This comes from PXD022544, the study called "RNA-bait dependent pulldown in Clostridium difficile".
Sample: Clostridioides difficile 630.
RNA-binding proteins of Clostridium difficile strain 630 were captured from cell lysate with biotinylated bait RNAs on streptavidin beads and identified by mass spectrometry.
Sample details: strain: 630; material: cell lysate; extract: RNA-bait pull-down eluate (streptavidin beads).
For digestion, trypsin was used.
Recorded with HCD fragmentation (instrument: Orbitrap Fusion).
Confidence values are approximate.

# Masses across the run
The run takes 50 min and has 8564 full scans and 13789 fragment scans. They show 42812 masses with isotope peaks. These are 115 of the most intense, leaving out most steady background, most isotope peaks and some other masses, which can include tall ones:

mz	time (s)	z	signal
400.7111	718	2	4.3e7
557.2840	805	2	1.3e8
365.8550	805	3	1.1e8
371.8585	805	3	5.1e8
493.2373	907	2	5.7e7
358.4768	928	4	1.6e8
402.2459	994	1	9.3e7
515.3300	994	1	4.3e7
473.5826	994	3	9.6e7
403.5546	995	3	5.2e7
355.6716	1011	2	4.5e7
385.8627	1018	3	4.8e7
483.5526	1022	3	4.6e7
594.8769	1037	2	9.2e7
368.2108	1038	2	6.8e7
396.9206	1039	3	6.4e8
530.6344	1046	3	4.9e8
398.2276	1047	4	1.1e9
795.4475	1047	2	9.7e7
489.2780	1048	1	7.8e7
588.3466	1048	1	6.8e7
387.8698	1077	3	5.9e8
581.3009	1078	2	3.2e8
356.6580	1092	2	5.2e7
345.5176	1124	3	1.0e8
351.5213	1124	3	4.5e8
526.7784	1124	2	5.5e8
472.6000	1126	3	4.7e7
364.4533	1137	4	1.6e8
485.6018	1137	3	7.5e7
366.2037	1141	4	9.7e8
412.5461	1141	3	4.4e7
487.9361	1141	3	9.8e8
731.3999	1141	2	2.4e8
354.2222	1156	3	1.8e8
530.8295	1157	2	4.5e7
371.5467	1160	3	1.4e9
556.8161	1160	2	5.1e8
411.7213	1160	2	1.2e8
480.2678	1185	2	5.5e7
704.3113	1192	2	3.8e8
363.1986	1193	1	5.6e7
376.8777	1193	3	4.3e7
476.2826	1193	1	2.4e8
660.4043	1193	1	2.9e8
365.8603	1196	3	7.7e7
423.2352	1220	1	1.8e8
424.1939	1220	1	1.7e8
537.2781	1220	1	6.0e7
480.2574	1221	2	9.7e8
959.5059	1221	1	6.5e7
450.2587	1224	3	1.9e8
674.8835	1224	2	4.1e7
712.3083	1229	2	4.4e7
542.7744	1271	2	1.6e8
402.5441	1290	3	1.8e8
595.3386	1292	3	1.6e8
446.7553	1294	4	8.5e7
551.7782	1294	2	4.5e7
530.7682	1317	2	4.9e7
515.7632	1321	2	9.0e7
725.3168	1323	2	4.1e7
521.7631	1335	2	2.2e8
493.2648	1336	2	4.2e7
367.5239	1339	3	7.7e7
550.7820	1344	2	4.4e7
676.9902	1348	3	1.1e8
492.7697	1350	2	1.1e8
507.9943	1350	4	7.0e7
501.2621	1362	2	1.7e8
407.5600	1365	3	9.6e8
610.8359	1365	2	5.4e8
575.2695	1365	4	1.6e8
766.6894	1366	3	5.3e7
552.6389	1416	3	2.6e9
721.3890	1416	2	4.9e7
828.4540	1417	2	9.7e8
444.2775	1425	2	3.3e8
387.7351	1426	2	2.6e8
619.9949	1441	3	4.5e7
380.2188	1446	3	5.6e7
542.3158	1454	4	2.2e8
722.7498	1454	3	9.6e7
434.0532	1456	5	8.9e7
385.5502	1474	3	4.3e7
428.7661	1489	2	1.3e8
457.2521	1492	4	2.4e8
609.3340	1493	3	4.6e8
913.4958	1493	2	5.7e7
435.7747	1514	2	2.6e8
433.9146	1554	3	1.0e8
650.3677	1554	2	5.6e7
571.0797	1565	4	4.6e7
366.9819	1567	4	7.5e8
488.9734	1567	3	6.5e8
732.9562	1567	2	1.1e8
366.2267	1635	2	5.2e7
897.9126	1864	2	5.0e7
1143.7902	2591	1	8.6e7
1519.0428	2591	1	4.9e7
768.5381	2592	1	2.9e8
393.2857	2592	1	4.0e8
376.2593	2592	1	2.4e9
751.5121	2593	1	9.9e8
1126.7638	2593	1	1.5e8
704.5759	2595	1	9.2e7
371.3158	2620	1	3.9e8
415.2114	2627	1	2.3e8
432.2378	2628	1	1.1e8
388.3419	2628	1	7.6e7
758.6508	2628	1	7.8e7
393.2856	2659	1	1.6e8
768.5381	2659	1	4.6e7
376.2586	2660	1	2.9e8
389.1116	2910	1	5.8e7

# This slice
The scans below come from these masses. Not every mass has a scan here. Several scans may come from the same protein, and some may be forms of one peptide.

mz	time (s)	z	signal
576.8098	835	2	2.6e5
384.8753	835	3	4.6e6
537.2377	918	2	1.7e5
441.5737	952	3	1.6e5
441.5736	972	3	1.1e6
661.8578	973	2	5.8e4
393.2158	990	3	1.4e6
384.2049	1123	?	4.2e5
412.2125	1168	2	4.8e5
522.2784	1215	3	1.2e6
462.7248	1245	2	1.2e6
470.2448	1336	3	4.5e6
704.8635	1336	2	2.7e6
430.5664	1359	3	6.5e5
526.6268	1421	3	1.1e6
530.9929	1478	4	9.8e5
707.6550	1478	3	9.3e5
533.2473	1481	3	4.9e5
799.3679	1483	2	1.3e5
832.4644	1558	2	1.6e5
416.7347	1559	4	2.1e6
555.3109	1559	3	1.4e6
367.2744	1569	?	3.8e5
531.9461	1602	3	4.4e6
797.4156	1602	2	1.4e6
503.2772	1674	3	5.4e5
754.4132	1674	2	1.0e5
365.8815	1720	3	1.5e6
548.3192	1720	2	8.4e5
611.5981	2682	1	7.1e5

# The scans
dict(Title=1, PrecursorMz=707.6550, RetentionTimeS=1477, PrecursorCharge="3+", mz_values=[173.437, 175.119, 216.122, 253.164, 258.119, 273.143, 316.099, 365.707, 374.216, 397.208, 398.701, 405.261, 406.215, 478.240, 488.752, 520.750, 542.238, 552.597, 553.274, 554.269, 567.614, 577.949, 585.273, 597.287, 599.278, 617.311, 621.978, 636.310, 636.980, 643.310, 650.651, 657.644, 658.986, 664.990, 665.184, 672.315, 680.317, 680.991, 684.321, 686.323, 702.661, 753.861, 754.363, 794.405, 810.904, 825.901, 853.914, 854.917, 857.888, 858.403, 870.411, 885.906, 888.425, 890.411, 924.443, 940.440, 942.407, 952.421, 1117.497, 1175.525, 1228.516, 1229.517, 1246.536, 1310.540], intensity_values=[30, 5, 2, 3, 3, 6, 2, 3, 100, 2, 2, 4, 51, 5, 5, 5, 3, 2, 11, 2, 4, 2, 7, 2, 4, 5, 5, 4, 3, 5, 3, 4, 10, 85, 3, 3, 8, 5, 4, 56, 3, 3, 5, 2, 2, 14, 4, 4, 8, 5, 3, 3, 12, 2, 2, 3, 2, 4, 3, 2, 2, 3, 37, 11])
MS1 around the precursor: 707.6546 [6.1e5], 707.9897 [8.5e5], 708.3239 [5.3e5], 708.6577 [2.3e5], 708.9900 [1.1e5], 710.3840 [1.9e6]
Best candidate: EGM[+15.9949]SIRFDENDIRYM[+15.9949]GR
Confidence in the match: 90%
Peak labels:
* 175.119 = y1
* 542.238 = y4
* 406.215 = y6(2+)
* 520.750 = y8(2+)
* 585.273 = y9(2+)
* 952.421 = b8
* 1310.540 = b11
* 478.240 = y4-64
* 794.405 = y6-17
* 374.216 = y6-64(2+)
* 488.752 = y8-64(2+)
* 553.274 = y9-64(2+)
* 885.906 = y14-17(2+)
* 316.099 = b3-18
* 672.315 = b6-18
* 888.425 = b8-64
* 1246.536 = b11-64
* 686.323 = precursor-64(3+)

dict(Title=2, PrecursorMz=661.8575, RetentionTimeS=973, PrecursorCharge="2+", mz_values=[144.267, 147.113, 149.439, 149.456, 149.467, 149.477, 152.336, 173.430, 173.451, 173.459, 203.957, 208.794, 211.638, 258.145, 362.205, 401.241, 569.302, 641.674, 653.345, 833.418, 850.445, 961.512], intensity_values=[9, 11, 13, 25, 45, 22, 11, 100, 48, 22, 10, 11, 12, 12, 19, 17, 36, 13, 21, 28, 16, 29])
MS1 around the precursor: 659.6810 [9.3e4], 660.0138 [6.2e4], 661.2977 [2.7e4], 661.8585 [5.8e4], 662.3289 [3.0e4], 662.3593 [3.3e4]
Best candidate: RLPSDTYKSQK
Confidence in the match: 85%
Peak labels:
* 147.113 = y1
* 362.205 = y3
* 569.302 = b5
* 833.418 = b7
* 961.512 = b8
* 258.145 = y2-17
* 653.345 = precursor-17(2+)

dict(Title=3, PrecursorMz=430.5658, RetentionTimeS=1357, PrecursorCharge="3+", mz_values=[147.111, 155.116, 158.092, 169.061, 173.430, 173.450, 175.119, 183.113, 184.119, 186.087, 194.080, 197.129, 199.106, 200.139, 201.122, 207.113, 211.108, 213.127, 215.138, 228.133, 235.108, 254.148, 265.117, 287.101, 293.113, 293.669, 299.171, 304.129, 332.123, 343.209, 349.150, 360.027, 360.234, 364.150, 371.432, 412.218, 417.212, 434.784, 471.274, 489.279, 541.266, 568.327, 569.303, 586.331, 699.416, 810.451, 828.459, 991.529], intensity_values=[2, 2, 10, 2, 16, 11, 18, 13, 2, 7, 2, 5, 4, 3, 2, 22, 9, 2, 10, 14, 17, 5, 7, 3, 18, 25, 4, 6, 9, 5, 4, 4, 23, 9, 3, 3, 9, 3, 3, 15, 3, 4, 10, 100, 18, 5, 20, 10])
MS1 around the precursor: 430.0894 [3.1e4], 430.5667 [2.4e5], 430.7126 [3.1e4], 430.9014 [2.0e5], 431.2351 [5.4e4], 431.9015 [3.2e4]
Best candidate: LNAYEIPEGKR
Confidence in the match: 99%
Peak labels:
* 175.119 = y1
* 360.234 = y3
* 489.279 = y4
* 586.331 = y5
* 293.669 = y5(2+)
* 699.416 = y6
* 828.459 = y7
* 991.529 = y8
* 228.133 = b2
* 299.171 = b3
* 158.092 = y1-17
* 343.209 = y3-17
* 569.303 = y5-17
* 810.451 = y7-18
* 211.108 = b2-17
* 200.139 = a2
* 186.087 = NA internal
* 207.113 = AY-28 internal
* 235.108 = AY internal
* 265.117 = YE-28 internal
* 293.113 = YE internal
* 349.150 = NAY internal
* 364.150 = AYE internal
* 412.218 = PEGK internal

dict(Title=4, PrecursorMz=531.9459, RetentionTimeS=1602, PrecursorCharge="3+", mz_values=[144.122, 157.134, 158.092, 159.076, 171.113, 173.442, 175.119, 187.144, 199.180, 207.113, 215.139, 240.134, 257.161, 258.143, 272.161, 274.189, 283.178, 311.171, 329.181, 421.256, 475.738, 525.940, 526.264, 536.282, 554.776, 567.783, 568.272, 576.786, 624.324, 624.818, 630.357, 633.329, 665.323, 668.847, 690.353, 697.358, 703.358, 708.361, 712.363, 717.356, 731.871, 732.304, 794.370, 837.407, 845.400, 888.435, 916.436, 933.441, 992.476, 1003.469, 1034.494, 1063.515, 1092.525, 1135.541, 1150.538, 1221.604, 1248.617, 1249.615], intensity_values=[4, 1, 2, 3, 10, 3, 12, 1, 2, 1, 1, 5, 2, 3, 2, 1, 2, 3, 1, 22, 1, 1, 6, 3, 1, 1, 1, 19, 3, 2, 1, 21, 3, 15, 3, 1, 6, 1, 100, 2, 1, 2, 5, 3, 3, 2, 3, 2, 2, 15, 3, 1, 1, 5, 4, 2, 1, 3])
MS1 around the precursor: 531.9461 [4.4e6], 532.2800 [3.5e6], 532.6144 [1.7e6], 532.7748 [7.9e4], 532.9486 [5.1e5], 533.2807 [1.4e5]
Best candidate: GISALTTREEDFVR
Confidence in the match: 99%
Peak labels:
* 175.119 = y1
* 274.189 = y2
* 421.256 = y3
* 536.282 = y4
* 665.323 = y5
* 794.370 = y6
* 475.738 = y7(2+)
* 526.264 = y8(2+)
* 576.786 = y9(2+)
* 633.329 = y10(2+)
* 668.847 = y11(2+)
* 712.363 = y12(2+)
* 171.113 = b2
* 258.143 = b3
* 329.181 = b4
* 158.092 = y1-17
* 257.161 = y2-17
* 933.441 = y7-17
* 1034.494 = y8-17
* 1135.541 = y9-17
* 567.783 = y9-18(2+)
* 568.272 = y9-17(2+)
* 1248.617 = y10-17
* 624.324 = y10-18(2+)
* 624.818 = y10-17(2+)
* 703.358 = y12-18(2+)
* 240.134 = b3-18
* 311.171 = b4-18
* 525.940 = precursor-18(3+)
* 159.076 = SA internal
* 187.144 = LT-28 internal
* 215.139 = LT internal
* 272.161 = ISA internal

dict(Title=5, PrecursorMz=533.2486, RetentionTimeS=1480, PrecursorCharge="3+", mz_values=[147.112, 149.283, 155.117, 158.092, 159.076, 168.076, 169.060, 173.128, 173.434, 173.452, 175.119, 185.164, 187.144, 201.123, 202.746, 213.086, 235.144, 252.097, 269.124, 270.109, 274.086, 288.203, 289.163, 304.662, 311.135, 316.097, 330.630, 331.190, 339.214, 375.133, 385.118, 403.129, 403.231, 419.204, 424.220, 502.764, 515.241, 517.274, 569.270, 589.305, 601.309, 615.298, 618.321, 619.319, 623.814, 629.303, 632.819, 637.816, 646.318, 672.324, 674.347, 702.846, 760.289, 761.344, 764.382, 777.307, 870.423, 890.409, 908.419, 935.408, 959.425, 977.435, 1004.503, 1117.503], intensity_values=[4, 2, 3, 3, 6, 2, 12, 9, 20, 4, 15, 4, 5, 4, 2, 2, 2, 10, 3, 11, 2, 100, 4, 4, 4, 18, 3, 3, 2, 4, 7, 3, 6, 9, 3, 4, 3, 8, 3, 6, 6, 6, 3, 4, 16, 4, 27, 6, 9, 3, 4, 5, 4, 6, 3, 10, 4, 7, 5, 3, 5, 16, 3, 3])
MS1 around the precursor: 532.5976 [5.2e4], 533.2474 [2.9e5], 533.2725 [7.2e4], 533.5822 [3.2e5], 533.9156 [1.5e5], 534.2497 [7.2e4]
Best candidate: EGM[+15.9949]SIRFDENDIR
Confidence in the match: 99%
Peak labels:
* 175.119 = y1
* 288.203 = y2
* 403.231 = y3
* 517.274 = y4
* 646.318 = y5
* 761.344 = y6
* 908.419 = y7
* 589.305 = y9(2+)
* 632.819 = y10(2+)
* 419.204 = b7(2+)
* 158.092 = y1-17
* 890.409 = y7-18
* 623.814 = y10-18(2+)
* 169.060 = b2-18
* 270.109 = b3-64
* 316.097 = b3-18
* 403.129 = b4-18
* 159.076 = a2
* 173.128 = SI-28 internal
* 201.123 = SI internal

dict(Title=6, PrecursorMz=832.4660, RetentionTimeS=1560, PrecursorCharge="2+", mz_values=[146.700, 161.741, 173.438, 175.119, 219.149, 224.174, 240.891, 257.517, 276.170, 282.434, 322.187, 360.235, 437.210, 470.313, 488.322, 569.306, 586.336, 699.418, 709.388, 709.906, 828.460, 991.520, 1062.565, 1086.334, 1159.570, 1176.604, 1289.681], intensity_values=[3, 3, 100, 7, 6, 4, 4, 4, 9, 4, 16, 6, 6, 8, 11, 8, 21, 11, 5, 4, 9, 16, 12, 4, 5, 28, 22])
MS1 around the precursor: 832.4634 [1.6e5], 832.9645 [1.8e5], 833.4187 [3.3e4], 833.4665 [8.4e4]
Compared with scan 3, this peptide measures about 374.24 Da heavier. Shared peaks include that scan's y1, y3, y5, y6, y7 and y8.
Best candidate: VFKLNAYEIPEGKR
Confidence in the match: 99%
Peak labels:
* 175.119 = y1
* 360.235 = y3
* 586.336 = y5
* 699.418 = y6
* 828.460 = y7
* 991.520 = y8
* 1062.565 = y9
* 1176.604 = y10
* 1289.681 = y11
* 709.388 = y12(2+)
* 488.322 = b4
* 569.306 = y5-17
* 1159.570 = y10-17
* 470.313 = b4-18
* 219.149 = a2
* 276.170 = FK internal

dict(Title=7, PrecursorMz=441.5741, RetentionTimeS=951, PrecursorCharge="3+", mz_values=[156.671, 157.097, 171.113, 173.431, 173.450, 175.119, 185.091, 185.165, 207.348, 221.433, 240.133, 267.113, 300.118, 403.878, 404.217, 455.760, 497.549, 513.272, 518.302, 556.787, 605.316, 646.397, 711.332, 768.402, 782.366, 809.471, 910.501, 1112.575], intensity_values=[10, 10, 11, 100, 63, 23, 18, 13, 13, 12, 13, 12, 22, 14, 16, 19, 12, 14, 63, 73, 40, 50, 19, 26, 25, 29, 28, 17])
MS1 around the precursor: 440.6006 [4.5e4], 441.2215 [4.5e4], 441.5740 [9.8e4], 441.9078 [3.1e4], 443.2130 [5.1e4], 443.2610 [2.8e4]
Best candidate: LPSDTYKSQKR
Confidence in the match: 99%
Peak labels:
* 175.119 = y1
* 518.302 = y4
* 646.397 = y5
* 809.471 = y6
* 910.501 = y7
* 455.760 = y7(2+)
* 513.272 = y8(2+)
* 1112.575 = y9
* 556.787 = y9(2+)
* 605.316 = y10(2+)
* 403.878 = y10(3+)
* 157.097 = PS-28 internal
* 185.091 = PS internal
* 300.118 = PSD internal

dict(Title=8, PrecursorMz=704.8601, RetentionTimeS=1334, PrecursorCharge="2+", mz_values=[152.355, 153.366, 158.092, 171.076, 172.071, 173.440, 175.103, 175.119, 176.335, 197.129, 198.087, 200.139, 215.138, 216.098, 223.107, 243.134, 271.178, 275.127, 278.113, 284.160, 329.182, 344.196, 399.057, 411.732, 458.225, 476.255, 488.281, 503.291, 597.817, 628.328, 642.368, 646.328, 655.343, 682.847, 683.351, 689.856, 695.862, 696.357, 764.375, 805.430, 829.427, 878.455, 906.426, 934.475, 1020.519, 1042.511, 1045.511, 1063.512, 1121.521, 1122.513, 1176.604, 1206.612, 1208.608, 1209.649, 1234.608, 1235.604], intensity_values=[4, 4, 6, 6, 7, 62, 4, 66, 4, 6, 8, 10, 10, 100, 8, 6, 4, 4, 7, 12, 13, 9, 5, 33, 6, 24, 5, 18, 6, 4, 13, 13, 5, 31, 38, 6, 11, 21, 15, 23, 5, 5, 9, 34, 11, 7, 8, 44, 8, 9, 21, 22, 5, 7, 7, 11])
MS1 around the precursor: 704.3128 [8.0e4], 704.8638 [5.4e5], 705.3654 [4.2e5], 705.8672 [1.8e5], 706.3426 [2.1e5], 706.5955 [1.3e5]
Best candidate: TNIEEYRSQIR
Confidence in the match: 99%
Peak labels:
* 175.119 = y1
* 503.291 = y4
* 411.732 = y6(2+)
* 476.255 = y7(2+)
* 216.098 = b2
* 329.182 = b3
* 458.225 = b4
* 906.426 = b7
* 1121.521 = b9
* 1234.608 = b10
* 158.092 = y1-17
* 271.178 = y2-17
* 642.368 = y5-17
* 805.430 = y6-17
* 934.475 = y7-17
* 1063.512 = y8-17
* 1176.604 = y9-17
* 198.087 = b2-18
* 1206.612 = a10
* 695.862 = precursor-18(2+)
* 215.138 = IE-28 internal
* 243.134 = IE internal
* 1235.604 = b10 M+1

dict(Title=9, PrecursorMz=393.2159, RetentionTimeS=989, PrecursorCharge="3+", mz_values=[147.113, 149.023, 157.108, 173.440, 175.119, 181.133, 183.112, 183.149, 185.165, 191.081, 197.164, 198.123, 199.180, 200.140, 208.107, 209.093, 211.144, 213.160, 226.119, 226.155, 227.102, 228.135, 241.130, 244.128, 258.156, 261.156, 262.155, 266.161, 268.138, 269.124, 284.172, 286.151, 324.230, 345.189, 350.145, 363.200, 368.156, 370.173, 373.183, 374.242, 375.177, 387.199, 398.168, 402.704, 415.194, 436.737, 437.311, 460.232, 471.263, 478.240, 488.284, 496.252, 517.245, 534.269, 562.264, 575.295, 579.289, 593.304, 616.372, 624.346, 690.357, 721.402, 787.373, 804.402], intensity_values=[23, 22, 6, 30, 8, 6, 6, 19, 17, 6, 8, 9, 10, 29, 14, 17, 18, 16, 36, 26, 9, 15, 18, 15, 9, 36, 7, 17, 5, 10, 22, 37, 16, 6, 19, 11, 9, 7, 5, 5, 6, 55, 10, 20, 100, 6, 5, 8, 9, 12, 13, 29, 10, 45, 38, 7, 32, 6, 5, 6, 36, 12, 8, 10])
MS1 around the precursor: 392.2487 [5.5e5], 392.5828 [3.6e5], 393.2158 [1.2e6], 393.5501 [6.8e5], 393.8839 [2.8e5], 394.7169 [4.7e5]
Best candidate: REEFKNINK
Confidence in the match: 99%
Peak labels:
* 147.113 = y1
* 261.156 = y2
* 374.242 = y3
* 488.284 = y4
* 616.372 = y5
* 286.151 = b2
* 415.194 = b3
* 562.264 = b4
* 690.357 = b5
* 804.402 = b6
* 402.704 = b6(2+)
* 244.128 = y2-17
* 268.138 = b2-18
* 269.124 = b2-17
* 398.168 = b3-17
* 787.373 = b6-17
* 258.156 = a2
* 387.199 = a3
* 534.269 = a4
* 200.140 = NI-28 internal
* 228.135 = NI internal

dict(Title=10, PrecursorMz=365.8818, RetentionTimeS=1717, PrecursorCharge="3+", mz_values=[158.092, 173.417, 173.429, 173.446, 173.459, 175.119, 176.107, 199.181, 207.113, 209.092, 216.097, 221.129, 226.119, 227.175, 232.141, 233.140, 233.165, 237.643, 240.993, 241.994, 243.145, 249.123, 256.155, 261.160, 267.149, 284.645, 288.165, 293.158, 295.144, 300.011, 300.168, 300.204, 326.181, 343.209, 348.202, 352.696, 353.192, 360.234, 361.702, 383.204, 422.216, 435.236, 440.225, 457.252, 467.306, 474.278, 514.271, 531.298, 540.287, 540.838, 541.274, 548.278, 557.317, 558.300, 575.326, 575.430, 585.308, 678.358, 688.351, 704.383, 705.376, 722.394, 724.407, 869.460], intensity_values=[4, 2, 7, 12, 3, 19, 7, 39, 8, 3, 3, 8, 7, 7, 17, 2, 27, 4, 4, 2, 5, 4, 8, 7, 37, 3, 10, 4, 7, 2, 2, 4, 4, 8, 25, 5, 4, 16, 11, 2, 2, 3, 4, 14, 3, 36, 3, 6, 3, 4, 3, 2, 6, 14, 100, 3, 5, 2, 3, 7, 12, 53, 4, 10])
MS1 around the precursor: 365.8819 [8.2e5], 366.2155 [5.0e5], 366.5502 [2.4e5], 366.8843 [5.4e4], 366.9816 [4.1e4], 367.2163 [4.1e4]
Best candidate: LLFFTNKGR
Confidence in the match: 99%
Peak labels:
* 175.119 = y1
* 232.141 = y2
* 360.234 = y3
* 474.278 = y4
* 237.643 = y4(2+)
* 575.326 = y5
* 288.165 = y5(2+)
* 722.394 = y6
* 361.702 = y6(2+)
* 869.460 = y7
* 435.236 = y7(2+)
* 227.175 = b2
* 158.092 = y1-17
* 343.209 = y3-17
* 457.252 = y4-17
* 557.317 = y5-18
* 558.300 = y5-17
* 704.383 = y6-18
* 352.696 = y6-18(2+)
* 199.181 = a2
* 216.097 = TN internal
* 221.129 = FT-28 internal
* 233.165 = LF-28 internal
* 243.145 = NK internal
* 249.123 = FT internal
* 261.160 = LF internal
* 267.149 = FF-28 internal
* 295.144 = FF internal
* 300.168 = NKG internal

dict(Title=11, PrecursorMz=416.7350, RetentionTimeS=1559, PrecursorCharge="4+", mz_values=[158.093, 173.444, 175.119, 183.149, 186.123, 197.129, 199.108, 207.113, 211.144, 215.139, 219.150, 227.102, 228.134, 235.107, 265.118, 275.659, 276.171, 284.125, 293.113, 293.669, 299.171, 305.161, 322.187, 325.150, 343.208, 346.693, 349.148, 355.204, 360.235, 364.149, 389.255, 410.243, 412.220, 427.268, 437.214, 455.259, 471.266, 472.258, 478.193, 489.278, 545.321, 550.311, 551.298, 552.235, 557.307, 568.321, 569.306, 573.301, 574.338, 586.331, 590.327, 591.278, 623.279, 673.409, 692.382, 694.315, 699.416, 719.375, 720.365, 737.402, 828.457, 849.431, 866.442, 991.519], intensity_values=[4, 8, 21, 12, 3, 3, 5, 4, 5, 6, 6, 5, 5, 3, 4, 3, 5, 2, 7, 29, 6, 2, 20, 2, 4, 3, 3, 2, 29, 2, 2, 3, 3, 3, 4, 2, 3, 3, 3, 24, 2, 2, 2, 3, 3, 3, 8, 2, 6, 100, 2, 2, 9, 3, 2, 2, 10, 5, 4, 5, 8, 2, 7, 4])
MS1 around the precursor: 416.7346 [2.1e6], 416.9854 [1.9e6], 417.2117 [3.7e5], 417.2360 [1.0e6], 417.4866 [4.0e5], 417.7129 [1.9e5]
Same neutral mass as scan 6, in a different charge state and at about the same time. Shared peaks include that scan's y1, y3, y5, y6, y7 and y8.
Best candidate: VFKLNAYEIPEGKR
Confidence in the match: 99%
Peak labels:
* 175.119 = y1
* 360.235 = y3
* 489.278 = y4
* 586.331 = y5
* 293.669 = y5(2+)
* 699.416 = y6
* 828.457 = y7
* 991.519 = y8
* 673.409 = b6
* 158.093 = y1-17
* 343.208 = y3-17
* 471.266 = y4-18
* 568.321 = y5-18
* 569.306 = y5-17
* 219.150 = a2
* 183.149 = IP-28 internal
* 186.123 = GK internal
* 199.108 = PE-28 internal
* 207.113 = AY-28 internal
* 211.144 = IP internal
* 227.102 = PE internal
* 228.134 = LN internal
* 235.107 = AY internal
* 265.118 = YE-28 internal
* 276.171 = FK internal
* 284.125 = PEG internal
* 293.113 = YE internal
* 299.171 = LNA internal
* 349.148 = NAY internal
* 364.149 = AYE internal
* 389.255 = FKL internal
* 412.220 = PEGK internal
* 427.268 = KLNA internal
* 478.193 = NAYE internal

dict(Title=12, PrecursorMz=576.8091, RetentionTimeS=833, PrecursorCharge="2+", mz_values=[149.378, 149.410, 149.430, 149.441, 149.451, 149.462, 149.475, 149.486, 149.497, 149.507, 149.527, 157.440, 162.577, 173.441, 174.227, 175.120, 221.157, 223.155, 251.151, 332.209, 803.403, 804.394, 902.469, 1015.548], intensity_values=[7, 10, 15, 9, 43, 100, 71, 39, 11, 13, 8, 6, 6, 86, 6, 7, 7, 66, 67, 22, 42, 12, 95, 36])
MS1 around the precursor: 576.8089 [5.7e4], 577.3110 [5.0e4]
Best candidate: HLVTTTTHSR
Confidence in the match: 90%
Peak labels:
* 175.120 = y1
* 803.403 = y7
* 902.469 = y8
* 1015.548 = y9
* 251.151 = b2
* 332.209 = b3-18
* 223.155 = a2

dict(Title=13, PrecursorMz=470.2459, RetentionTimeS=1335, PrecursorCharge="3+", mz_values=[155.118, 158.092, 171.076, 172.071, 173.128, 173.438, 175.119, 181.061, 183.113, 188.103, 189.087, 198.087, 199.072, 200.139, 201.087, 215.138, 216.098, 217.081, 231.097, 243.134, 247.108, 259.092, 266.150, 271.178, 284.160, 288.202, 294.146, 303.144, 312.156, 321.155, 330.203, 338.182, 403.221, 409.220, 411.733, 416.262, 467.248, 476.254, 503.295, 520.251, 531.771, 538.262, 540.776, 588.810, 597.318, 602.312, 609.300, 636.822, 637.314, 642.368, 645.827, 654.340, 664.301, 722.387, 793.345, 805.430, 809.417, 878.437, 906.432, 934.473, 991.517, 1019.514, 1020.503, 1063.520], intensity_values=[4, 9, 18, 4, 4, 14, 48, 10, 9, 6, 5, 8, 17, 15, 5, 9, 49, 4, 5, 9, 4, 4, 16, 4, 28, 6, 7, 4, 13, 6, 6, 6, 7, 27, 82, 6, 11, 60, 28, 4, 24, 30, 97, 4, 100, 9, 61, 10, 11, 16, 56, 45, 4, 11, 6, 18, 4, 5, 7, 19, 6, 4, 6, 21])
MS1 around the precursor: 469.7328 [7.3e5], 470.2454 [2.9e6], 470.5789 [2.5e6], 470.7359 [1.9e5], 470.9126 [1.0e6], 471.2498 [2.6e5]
The same neutral mass as scan 8, in a different charge state and at about the same time. The peaks in common include that scan's b2, b7, y1, y4, y6(2+) and y7(2+).
Best candidate: TNIEEYRSQIR
Confidence in the match: 99%
Peak labels:
* 175.119 = y1
* 288.202 = y2
* 416.262 = y3
* 503.295 = y4
* 330.203 = y5(2+)
* 411.733 = y6(2+)
* 476.254 = y7(2+)
* 540.776 = y8(2+)
* 597.318 = y9(2+)
* 654.340 = y10(2+)
* 216.098 = b2
* 906.432 = b7
* 158.092 = y1-17
* 271.178 = y2-17
* 642.368 = y5-17
* 805.430 = y6-17
* 403.221 = y6-17(2+)
* 934.473 = y7-17
* 467.248 = y7-18(2+)
* 1063.520 = y8-17
* 531.771 = y8-18(2+)
* 588.810 = y9-17(2+)
* 645.827 = y10-17(2+)
* 198.087 = b2-18
* 199.072 = b2-17
* 312.156 = b3-17
* 609.300 = b10-17(2+)
* 188.103 = a2
* 878.437 = a7
* 215.138 = IE-28 internal
* 231.097 = EE-28 internal
* 243.134 = IE internal
* 259.092 = EE internal
Probably co-isolated: ESIAEAYR (2+), giving b2 217.081, y2 338.182, y3 409.220, y4 538.262, y6 722.387, y7 809.417

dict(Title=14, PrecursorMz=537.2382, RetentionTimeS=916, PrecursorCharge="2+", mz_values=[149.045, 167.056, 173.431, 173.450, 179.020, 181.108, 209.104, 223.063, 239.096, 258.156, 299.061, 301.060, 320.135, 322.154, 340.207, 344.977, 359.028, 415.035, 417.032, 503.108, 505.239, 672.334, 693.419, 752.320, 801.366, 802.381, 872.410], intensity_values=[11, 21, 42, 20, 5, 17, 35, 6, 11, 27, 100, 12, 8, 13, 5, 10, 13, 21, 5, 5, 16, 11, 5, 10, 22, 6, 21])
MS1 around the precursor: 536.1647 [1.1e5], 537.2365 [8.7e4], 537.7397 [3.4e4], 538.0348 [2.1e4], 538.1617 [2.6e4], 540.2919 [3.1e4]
Best candidate: HAEGEIDM[+15.9949]R
Confidence in the match: 90%
Peak labels:
* 322.154 = y2
* 209.104 = b2
* 752.320 = b7
* 258.156 = y2-64
* 672.334 = y6-64
* 872.410 = y8-64
* 320.135 = b3-18
* 181.108 = a2
* 505.239 = precursor-64(2+)

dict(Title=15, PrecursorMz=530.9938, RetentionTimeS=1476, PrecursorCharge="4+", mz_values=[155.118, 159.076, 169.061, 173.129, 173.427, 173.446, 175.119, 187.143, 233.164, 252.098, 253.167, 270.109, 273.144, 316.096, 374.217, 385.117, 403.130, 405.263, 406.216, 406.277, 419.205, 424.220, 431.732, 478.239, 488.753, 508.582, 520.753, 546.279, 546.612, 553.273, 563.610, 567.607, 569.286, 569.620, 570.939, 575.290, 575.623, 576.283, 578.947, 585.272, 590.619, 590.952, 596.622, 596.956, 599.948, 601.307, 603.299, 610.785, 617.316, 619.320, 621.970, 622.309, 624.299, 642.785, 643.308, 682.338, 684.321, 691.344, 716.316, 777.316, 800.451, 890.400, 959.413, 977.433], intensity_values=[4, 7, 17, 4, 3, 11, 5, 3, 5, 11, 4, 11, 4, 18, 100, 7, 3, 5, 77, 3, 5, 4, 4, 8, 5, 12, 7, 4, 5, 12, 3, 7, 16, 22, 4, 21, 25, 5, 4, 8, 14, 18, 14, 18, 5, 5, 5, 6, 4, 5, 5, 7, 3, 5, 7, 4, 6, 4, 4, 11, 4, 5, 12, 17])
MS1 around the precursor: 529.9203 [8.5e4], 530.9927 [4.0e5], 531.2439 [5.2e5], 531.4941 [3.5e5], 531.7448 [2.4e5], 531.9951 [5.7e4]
The same neutral mass as scan 1, in a different charge state and at about the same time. Recurring here: scan 1's y1, y6(2+), y8(2+) and y9(2+).
Best candidate: EGM[+15.9949]SIRFDENDIRYM[+15.9949]GR
Confidence in the match: 99%
Peak labels:
* 175.119 = y1
* 406.216 = y6(2+)
* 520.753 = y8(2+)
* 585.272 = y9(2+)
* 642.785 = y10(2+)
* 716.316 = y11(2+)
* 567.607 = y13(3+)
* 596.622 = y14(3+)
* 478.239 = y4-64
* 374.217 = y6-64(2+)
* 488.753 = y8-64(2+)
* 553.273 = y9-64(2+)
* 610.785 = y10-64(2+)
* 684.321 = y11-64(2+)
* 169.061 = b2-18
* 270.109 = b3-64
* 316.096 = b3-18
* 403.130 = b4-18
* 159.076 = a2
* 419.205 = RFD internal
* 596.956 = y14(3+) M+1

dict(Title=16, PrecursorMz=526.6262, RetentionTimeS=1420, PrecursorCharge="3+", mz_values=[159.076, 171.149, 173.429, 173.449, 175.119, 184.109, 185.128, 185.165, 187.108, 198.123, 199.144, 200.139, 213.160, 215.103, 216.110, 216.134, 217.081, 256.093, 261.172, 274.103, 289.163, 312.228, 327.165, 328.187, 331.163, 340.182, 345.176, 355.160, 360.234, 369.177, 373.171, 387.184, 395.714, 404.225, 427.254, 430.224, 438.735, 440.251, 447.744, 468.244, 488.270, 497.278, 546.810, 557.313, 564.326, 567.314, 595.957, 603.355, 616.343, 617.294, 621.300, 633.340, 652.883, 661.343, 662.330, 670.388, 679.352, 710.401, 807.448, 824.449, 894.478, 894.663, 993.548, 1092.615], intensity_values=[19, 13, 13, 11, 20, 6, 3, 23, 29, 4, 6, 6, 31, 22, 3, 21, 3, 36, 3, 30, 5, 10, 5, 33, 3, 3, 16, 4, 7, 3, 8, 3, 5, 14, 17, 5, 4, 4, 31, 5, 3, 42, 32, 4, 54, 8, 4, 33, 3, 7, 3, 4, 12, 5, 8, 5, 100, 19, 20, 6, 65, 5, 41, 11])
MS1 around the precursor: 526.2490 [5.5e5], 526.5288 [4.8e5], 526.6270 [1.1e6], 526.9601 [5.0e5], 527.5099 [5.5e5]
Best candidate: GTDVLVVSKN[+0.9840]GFGKR
Confidence in the match: 99%
Peak labels:
* 175.119 = y1
* 360.234 = y3
* 564.326 = y5
* 679.352 = y6
* 340.182 = y6(2+)
* 807.448 = y7
* 404.225 = y7(2+)
* 894.478 = y8
* 447.744 = y8(2+)
* 993.548 = y9
* 497.278 = y9(2+)
* 1092.615 = y10
* 546.810 = y10(2+)
* 603.355 = y11(2+)
* 652.883 = y12(2+)
* 710.401 = y13(2+)
* 159.076 = b2
* 274.103 = b3
* 373.171 = b4
* 662.330 = y6-17
* 395.714 = y7-17(2+)
* 438.735 = y8-18(2+)
* 488.270 = y9-18(2+)
* 256.093 = b3-18
* 355.160 = b4-18
* 468.244 = b5-18
* 567.314 = b6-18
* 345.176 = a4
* 171.149 = VV-28 internal
* 185.165 = VL-28 internal
* 187.108 = VS internal
* 198.123 = SK-18 internal
* 199.144 = VV internal
* 213.160 = VL internal
* 215.103 = DV internal
* 216.134 = SK internal
* 217.081 = TD internal
* 312.228 = VLV internal
* 328.187 = DVL internal
* 331.163 = SKN[+0.9840] internal
* 427.254 = DVLV internal

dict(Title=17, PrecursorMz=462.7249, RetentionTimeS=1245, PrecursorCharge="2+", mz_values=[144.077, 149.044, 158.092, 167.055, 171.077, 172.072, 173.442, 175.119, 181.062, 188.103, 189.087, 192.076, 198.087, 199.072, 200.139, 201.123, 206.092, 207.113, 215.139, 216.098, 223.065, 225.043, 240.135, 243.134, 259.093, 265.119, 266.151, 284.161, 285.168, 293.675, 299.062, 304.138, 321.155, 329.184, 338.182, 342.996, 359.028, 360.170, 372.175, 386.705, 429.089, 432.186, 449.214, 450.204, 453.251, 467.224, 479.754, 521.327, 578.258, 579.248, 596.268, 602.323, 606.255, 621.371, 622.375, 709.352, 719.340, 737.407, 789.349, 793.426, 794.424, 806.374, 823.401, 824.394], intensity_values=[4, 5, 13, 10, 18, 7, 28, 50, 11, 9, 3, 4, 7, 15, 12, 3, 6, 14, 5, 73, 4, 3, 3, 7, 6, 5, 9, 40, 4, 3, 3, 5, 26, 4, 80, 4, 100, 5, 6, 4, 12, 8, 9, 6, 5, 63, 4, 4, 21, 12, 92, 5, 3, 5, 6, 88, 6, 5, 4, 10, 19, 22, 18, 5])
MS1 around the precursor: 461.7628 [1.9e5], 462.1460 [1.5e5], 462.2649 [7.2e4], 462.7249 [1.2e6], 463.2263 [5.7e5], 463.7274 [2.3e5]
Against scan 8, the neutral mass is about 484.27 Da lighter. Shared peaks include scan 8's b2, b3 and y1.
Best candidate: TNIEEYR
Confidence in the match: 99%
Peak labels:
* 175.119 = y1
* 338.182 = y2
* 467.224 = y3
* 596.268 = y4
* 709.352 = y5
* 823.401 = y6
* 216.098 = b2
* 329.184 = b3
* 158.092 = y1-17
* 321.155 = y2-17
* 449.214 = y3-18
* 578.258 = y4-18
* 806.374 = y6-17
* 198.087 = b2-18
* 199.072 = b2-17
* 188.103 = a2
* 215.139 = IE-28 internal
* 243.134 = IE internal
* 259.093 = EE internal
* 372.175 = IEE internal

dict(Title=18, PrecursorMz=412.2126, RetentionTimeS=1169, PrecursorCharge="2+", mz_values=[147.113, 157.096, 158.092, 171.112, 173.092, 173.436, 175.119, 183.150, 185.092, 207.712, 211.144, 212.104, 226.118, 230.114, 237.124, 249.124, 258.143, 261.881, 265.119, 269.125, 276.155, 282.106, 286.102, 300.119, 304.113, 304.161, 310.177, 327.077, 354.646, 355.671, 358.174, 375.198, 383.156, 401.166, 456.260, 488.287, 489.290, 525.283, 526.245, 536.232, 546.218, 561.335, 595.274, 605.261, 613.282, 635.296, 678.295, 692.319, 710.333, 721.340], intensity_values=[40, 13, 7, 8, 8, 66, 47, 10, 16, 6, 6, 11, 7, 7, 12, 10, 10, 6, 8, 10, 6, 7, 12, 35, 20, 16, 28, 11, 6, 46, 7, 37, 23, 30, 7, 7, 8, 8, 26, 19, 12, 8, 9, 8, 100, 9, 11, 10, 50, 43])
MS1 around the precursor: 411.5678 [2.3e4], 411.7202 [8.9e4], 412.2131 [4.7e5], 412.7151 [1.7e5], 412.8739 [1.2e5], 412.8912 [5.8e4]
Against scan 7, the neutral mass is about 499.29 Da lighter. Shifted by that mass, divided by the ion's charge: scan 7's y5 to 147.113 (y1 here), y6 to 310.177 (y2 here), y9 to 613.282 (y5 here), y10(2+) to 355.671 (y6(2+) here).
Best candidate: LPSDTYK
Confidence in the match: 85%
Peak labels:
* 147.113 = y1
* 310.177 = y2
* 526.245 = y4
* 613.282 = y5
* 710.333 = y6
* 355.671 = y6(2+)
* 211.144 = b2
* 595.274 = y5-18
* 692.319 = y6-18
* 183.150 = a2
* 282.106 = PSD-18 internal
* 286.102 = SDT-18 internal
* 300.119 = PSD internal
* 304.113 = SDT internal
* 401.166 = PSDT internal

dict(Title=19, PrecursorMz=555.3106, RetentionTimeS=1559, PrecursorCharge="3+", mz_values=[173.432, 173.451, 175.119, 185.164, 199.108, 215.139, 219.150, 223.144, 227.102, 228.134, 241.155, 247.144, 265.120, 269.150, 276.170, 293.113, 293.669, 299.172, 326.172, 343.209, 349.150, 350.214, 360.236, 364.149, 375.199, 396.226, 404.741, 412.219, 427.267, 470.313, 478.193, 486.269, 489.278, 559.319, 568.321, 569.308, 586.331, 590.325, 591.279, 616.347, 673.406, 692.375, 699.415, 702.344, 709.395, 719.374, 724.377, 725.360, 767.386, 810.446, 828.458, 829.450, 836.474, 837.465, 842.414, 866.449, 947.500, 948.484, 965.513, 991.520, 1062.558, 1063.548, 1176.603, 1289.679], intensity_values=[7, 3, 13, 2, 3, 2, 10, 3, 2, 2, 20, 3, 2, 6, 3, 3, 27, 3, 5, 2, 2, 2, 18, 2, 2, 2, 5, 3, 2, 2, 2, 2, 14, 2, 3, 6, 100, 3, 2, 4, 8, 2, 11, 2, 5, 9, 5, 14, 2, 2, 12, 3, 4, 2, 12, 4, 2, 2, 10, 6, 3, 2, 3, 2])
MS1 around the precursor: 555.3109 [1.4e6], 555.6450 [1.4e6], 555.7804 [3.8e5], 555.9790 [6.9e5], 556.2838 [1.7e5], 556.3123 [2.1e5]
The same neutral mass as scan 11, at another charge and at about the same time. Recurring here: that scan's y1, y3, y4, y5, y5(2+), y6, y7 and y8.
Best candidate: VFKLNAYEIPEGKR
Confidence in the match: 99%
Peak labels:
* 175.119 = y1
* 360.236 = y3
* 489.278 = y4
* 586.331 = y5
* 293.669 = y5(2+)
* 699.415 = y6
* 350.214 = y6(2+)
* 828.458 = y7
* 991.520 = y8
* 1062.558 = y9
* 1176.603 = y10
* 1289.679 = y11
* 709.395 = y12(2+)
* 247.144 = b2
* 673.406 = b6
* 836.474 = b7
* 965.513 = b8
* 343.209 = y3-17
* 568.321 = y5-18
* 569.308 = y5-17
* 810.446 = y7-18
* 470.313 = b4-18
* 947.500 = b8-18
* 948.484 = b8-17
* 219.150 = a2
* 199.108 = PE-28 internal
* 227.102 = PE internal
* 228.134 = LN internal
* 265.120 = YE-28 internal
* 276.170 = FK internal
* 293.113 = YE internal
* 299.172 = LNA internal
* 349.150 = NAY internal
* 364.149 = AYE internal
* 412.219 = PEGK internal
* 427.267 = KLNA internal
* 478.193 = NAYE internal

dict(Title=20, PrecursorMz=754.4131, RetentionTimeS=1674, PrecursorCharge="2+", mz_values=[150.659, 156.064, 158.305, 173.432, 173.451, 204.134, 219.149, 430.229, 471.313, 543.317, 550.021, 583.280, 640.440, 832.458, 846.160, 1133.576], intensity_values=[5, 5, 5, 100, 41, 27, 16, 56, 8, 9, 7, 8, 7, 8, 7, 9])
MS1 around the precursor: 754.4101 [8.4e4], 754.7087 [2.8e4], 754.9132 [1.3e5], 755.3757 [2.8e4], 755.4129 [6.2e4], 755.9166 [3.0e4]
Against scan 19, the neutral mass is about 156.10 Da lighter. Shifted by that mass: scan 19's y3 to 204.134 (y2 here), y5 to 430.229 (y4 here), y6 to 543.317 (y5 here), y11 to 1133.576 (y10 here).
Best candidate: VFKLNAYEIPEGK
Confidence in the match: 90%
Peak labels:
* 204.134 = y2
* 430.229 = y4
* 543.317 = y5
* 1133.576 = y10
* 219.149 = a2

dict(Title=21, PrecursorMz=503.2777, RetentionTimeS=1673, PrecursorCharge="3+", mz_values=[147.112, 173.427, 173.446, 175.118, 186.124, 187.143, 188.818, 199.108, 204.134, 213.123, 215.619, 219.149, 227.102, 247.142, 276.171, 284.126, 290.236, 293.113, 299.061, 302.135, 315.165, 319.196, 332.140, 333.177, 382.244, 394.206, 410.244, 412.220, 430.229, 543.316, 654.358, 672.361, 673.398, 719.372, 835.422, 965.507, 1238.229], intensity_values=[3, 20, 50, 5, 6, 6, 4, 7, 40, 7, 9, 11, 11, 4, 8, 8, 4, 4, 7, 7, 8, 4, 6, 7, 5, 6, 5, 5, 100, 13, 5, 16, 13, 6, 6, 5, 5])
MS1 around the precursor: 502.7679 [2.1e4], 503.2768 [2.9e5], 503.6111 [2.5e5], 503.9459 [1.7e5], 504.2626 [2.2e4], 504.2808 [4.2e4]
The same neutral mass as scan 20, at another charge and at about the same time. The peaks in common include scan 20's y2, y4 and y5.
Best candidate: VFKLNAYEIPEGK
Confidence in the match: 99%
Peak labels:
* 147.112 = y1
* 204.134 = y2
* 333.177 = y3
* 430.229 = y4
* 215.619 = y4(2+)
* 543.316 = y5
* 672.361 = y6
* 835.422 = y7
* 247.142 = b2
* 673.398 = b6
* 965.507 = b8
* 186.124 = y2-18
* 315.165 = y3-18
* 412.220 = y4-18
* 654.358 = y6-18
* 219.149 = a2
* 199.108 = PE-28 internal
* 227.102 = PE internal
* 276.171 = FK internal
* 284.126 = PEG internal
* 293.113 = YE internal

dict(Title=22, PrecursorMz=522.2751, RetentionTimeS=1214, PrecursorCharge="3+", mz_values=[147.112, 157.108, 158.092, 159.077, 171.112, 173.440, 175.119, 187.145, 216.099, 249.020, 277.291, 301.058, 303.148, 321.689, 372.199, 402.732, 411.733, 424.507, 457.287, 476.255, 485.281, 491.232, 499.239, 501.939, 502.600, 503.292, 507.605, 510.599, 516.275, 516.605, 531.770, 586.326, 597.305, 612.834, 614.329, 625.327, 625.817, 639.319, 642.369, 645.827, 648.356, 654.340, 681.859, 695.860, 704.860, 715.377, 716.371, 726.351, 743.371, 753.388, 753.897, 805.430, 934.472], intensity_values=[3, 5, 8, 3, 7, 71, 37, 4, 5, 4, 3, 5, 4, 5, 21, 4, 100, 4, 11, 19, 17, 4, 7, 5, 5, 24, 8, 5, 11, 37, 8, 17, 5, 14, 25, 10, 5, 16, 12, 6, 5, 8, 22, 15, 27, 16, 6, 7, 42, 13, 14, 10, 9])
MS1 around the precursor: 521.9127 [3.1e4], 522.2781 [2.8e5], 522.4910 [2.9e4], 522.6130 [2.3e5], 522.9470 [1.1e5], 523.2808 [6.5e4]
Against scan 13, this peptide measures about 156.09 Da heavier. Recurring here: that scan's y1, y4, y6(2+), y7(2+) and y10(2+).
Best candidate: RTNIEEYRSQIR
Confidence in the match: 90%
Peak labels:
* 175.119 = y1
* 503.292 = y4
* 411.733 = y6(2+)
* 476.255 = y7(2+)
* 654.340 = y10(2+)
* 704.860 = y11(2+)
* 372.199 = b3
* 485.281 = b4
* 614.329 = b5
* 743.371 = b6
* 531.770 = b8(2+)
* 639.319 = b10(2+)
* 695.860 = b11(2+)
* 157.108 = y1-18
* 158.092 = y1-17
* 642.369 = y5-17
* 321.689 = y5-17(2+)
* 805.430 = y6-17
* 402.732 = y6-18(2+)
* 934.472 = y7-17
* 645.827 = y10-17(2+)
* 597.305 = b5-17
* 726.351 = b6-17
* 457.287 = a4
* 715.377 = a6
* 516.275 = precursor-18(3+)
* 516.605 = precursor-17(3+)
* 216.099 = TN internal

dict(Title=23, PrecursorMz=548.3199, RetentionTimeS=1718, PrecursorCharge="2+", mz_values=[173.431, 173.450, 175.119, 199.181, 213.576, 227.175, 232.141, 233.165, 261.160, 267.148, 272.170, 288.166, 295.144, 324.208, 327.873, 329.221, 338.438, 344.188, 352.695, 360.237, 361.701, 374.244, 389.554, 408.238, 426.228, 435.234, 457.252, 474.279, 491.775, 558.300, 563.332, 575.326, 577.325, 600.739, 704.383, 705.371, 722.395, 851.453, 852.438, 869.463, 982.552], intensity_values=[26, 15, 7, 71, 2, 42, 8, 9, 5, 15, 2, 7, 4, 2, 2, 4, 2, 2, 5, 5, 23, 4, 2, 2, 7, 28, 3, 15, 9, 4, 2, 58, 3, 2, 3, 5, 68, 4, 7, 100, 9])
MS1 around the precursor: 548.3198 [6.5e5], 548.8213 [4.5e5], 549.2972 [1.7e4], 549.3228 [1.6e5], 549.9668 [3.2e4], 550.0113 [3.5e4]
Same neutral mass as scan 10, at another charge and at about the same time. Recurring here: scan 10's y3, y4, y5, y5(2+), y6, y6(2+), y7 and y7(2+).
Best candidate: LLFFTNKGR
Confidence in the match: 99%
Peak labels:
* 175.119 = y1
* 232.141 = y2
* 360.237 = y3
* 474.279 = y4
* 575.326 = y5
* 288.166 = y5(2+)
* 722.395 = y6
* 361.701 = y6(2+)
* 869.463 = y7
* 435.234 = y7(2+)
* 982.552 = y8
* 491.775 = y8(2+)
* 227.175 = b2
* 374.244 = b3
* 457.252 = y4-17
* 558.300 = y5-17
* 704.383 = y6-18
* 705.371 = y6-17
* 352.695 = y6-18(2+)
* 851.453 = y7-18
* 852.438 = y7-17
* 426.228 = y7-18(2+)
* 199.181 = a2
* 233.165 = LF-28 internal
* 261.160 = LF internal
* 267.148 = FF-28 internal
* 295.144 = FF internal

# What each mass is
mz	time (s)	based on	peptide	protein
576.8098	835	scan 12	HLVTTTTHSR	gyrA
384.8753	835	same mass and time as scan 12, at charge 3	HLVTTTTHSR	gyrA
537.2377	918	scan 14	HAEGEIDM[+15.9949]R	gyrA
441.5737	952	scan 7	LPSDTYKSQKR	gyrA
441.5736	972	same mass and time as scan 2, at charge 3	RLPSDTYKSQK	gyrA
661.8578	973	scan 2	RLPSDTYKSQK	gyrA
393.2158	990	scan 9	REEFKNINK	gyrA
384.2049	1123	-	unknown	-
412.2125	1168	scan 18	LPSDTYK	gyrA
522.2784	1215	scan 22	RTNIEEYRSQIR	gyrA
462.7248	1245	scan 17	TNIEEYR	gyrA
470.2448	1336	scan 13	TNIEEYRSQIR	gyrA
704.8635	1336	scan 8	TNIEEYRSQIR	gyrA
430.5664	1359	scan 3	LNAYEIPEGKR	gyrA
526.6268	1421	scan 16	GTDVLVVSKN[+0.9840]GFGKR	gyrA
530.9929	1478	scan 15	EGM[+15.9949]SIRFDENDIRYM[+15.9949]GR	gyrA
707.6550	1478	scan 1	EGM[+15.9949]SIRFDENDIRYM[+15.9949]GR	gyrA
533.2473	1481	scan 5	EGM[+15.9949]SIRFDENDIR	gyrA
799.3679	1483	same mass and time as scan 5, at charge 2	EGM[+15.9949]SIRFDENDIR	gyrA
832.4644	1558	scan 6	VFKLNAYEIPEGKR	gyrA
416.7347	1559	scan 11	VFKLNAYEIPEGKR	gyrA
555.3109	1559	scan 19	VFKLNAYEIPEGKR	gyrA
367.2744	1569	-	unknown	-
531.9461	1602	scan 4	GISALTTREEDFVR	gyrA
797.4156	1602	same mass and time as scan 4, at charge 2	GISALTTREEDFVR	gyrA
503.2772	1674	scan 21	VFKLNAYEIPEGK	gyrA
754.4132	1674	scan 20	VFKLNAYEIPEGK	gyrA
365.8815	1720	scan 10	LLFFTNKGR	gyrA
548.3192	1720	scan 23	LLFFTNKGR	gyrA
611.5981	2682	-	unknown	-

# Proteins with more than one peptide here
- Scans 1, 2, 3, 4, 5, 6, 7, 8, 9, 10, 11, 12, 13, 14, 15, 16, 17, 18, 19, 20, 21, 22 and 23: 17 peptides of DNA gyrase subunit A (gyrA, Q18C90). These scans cover residues 487-495, 515-526, 530-576, 624-632, 664-680 and 705-730 of its 808 residues.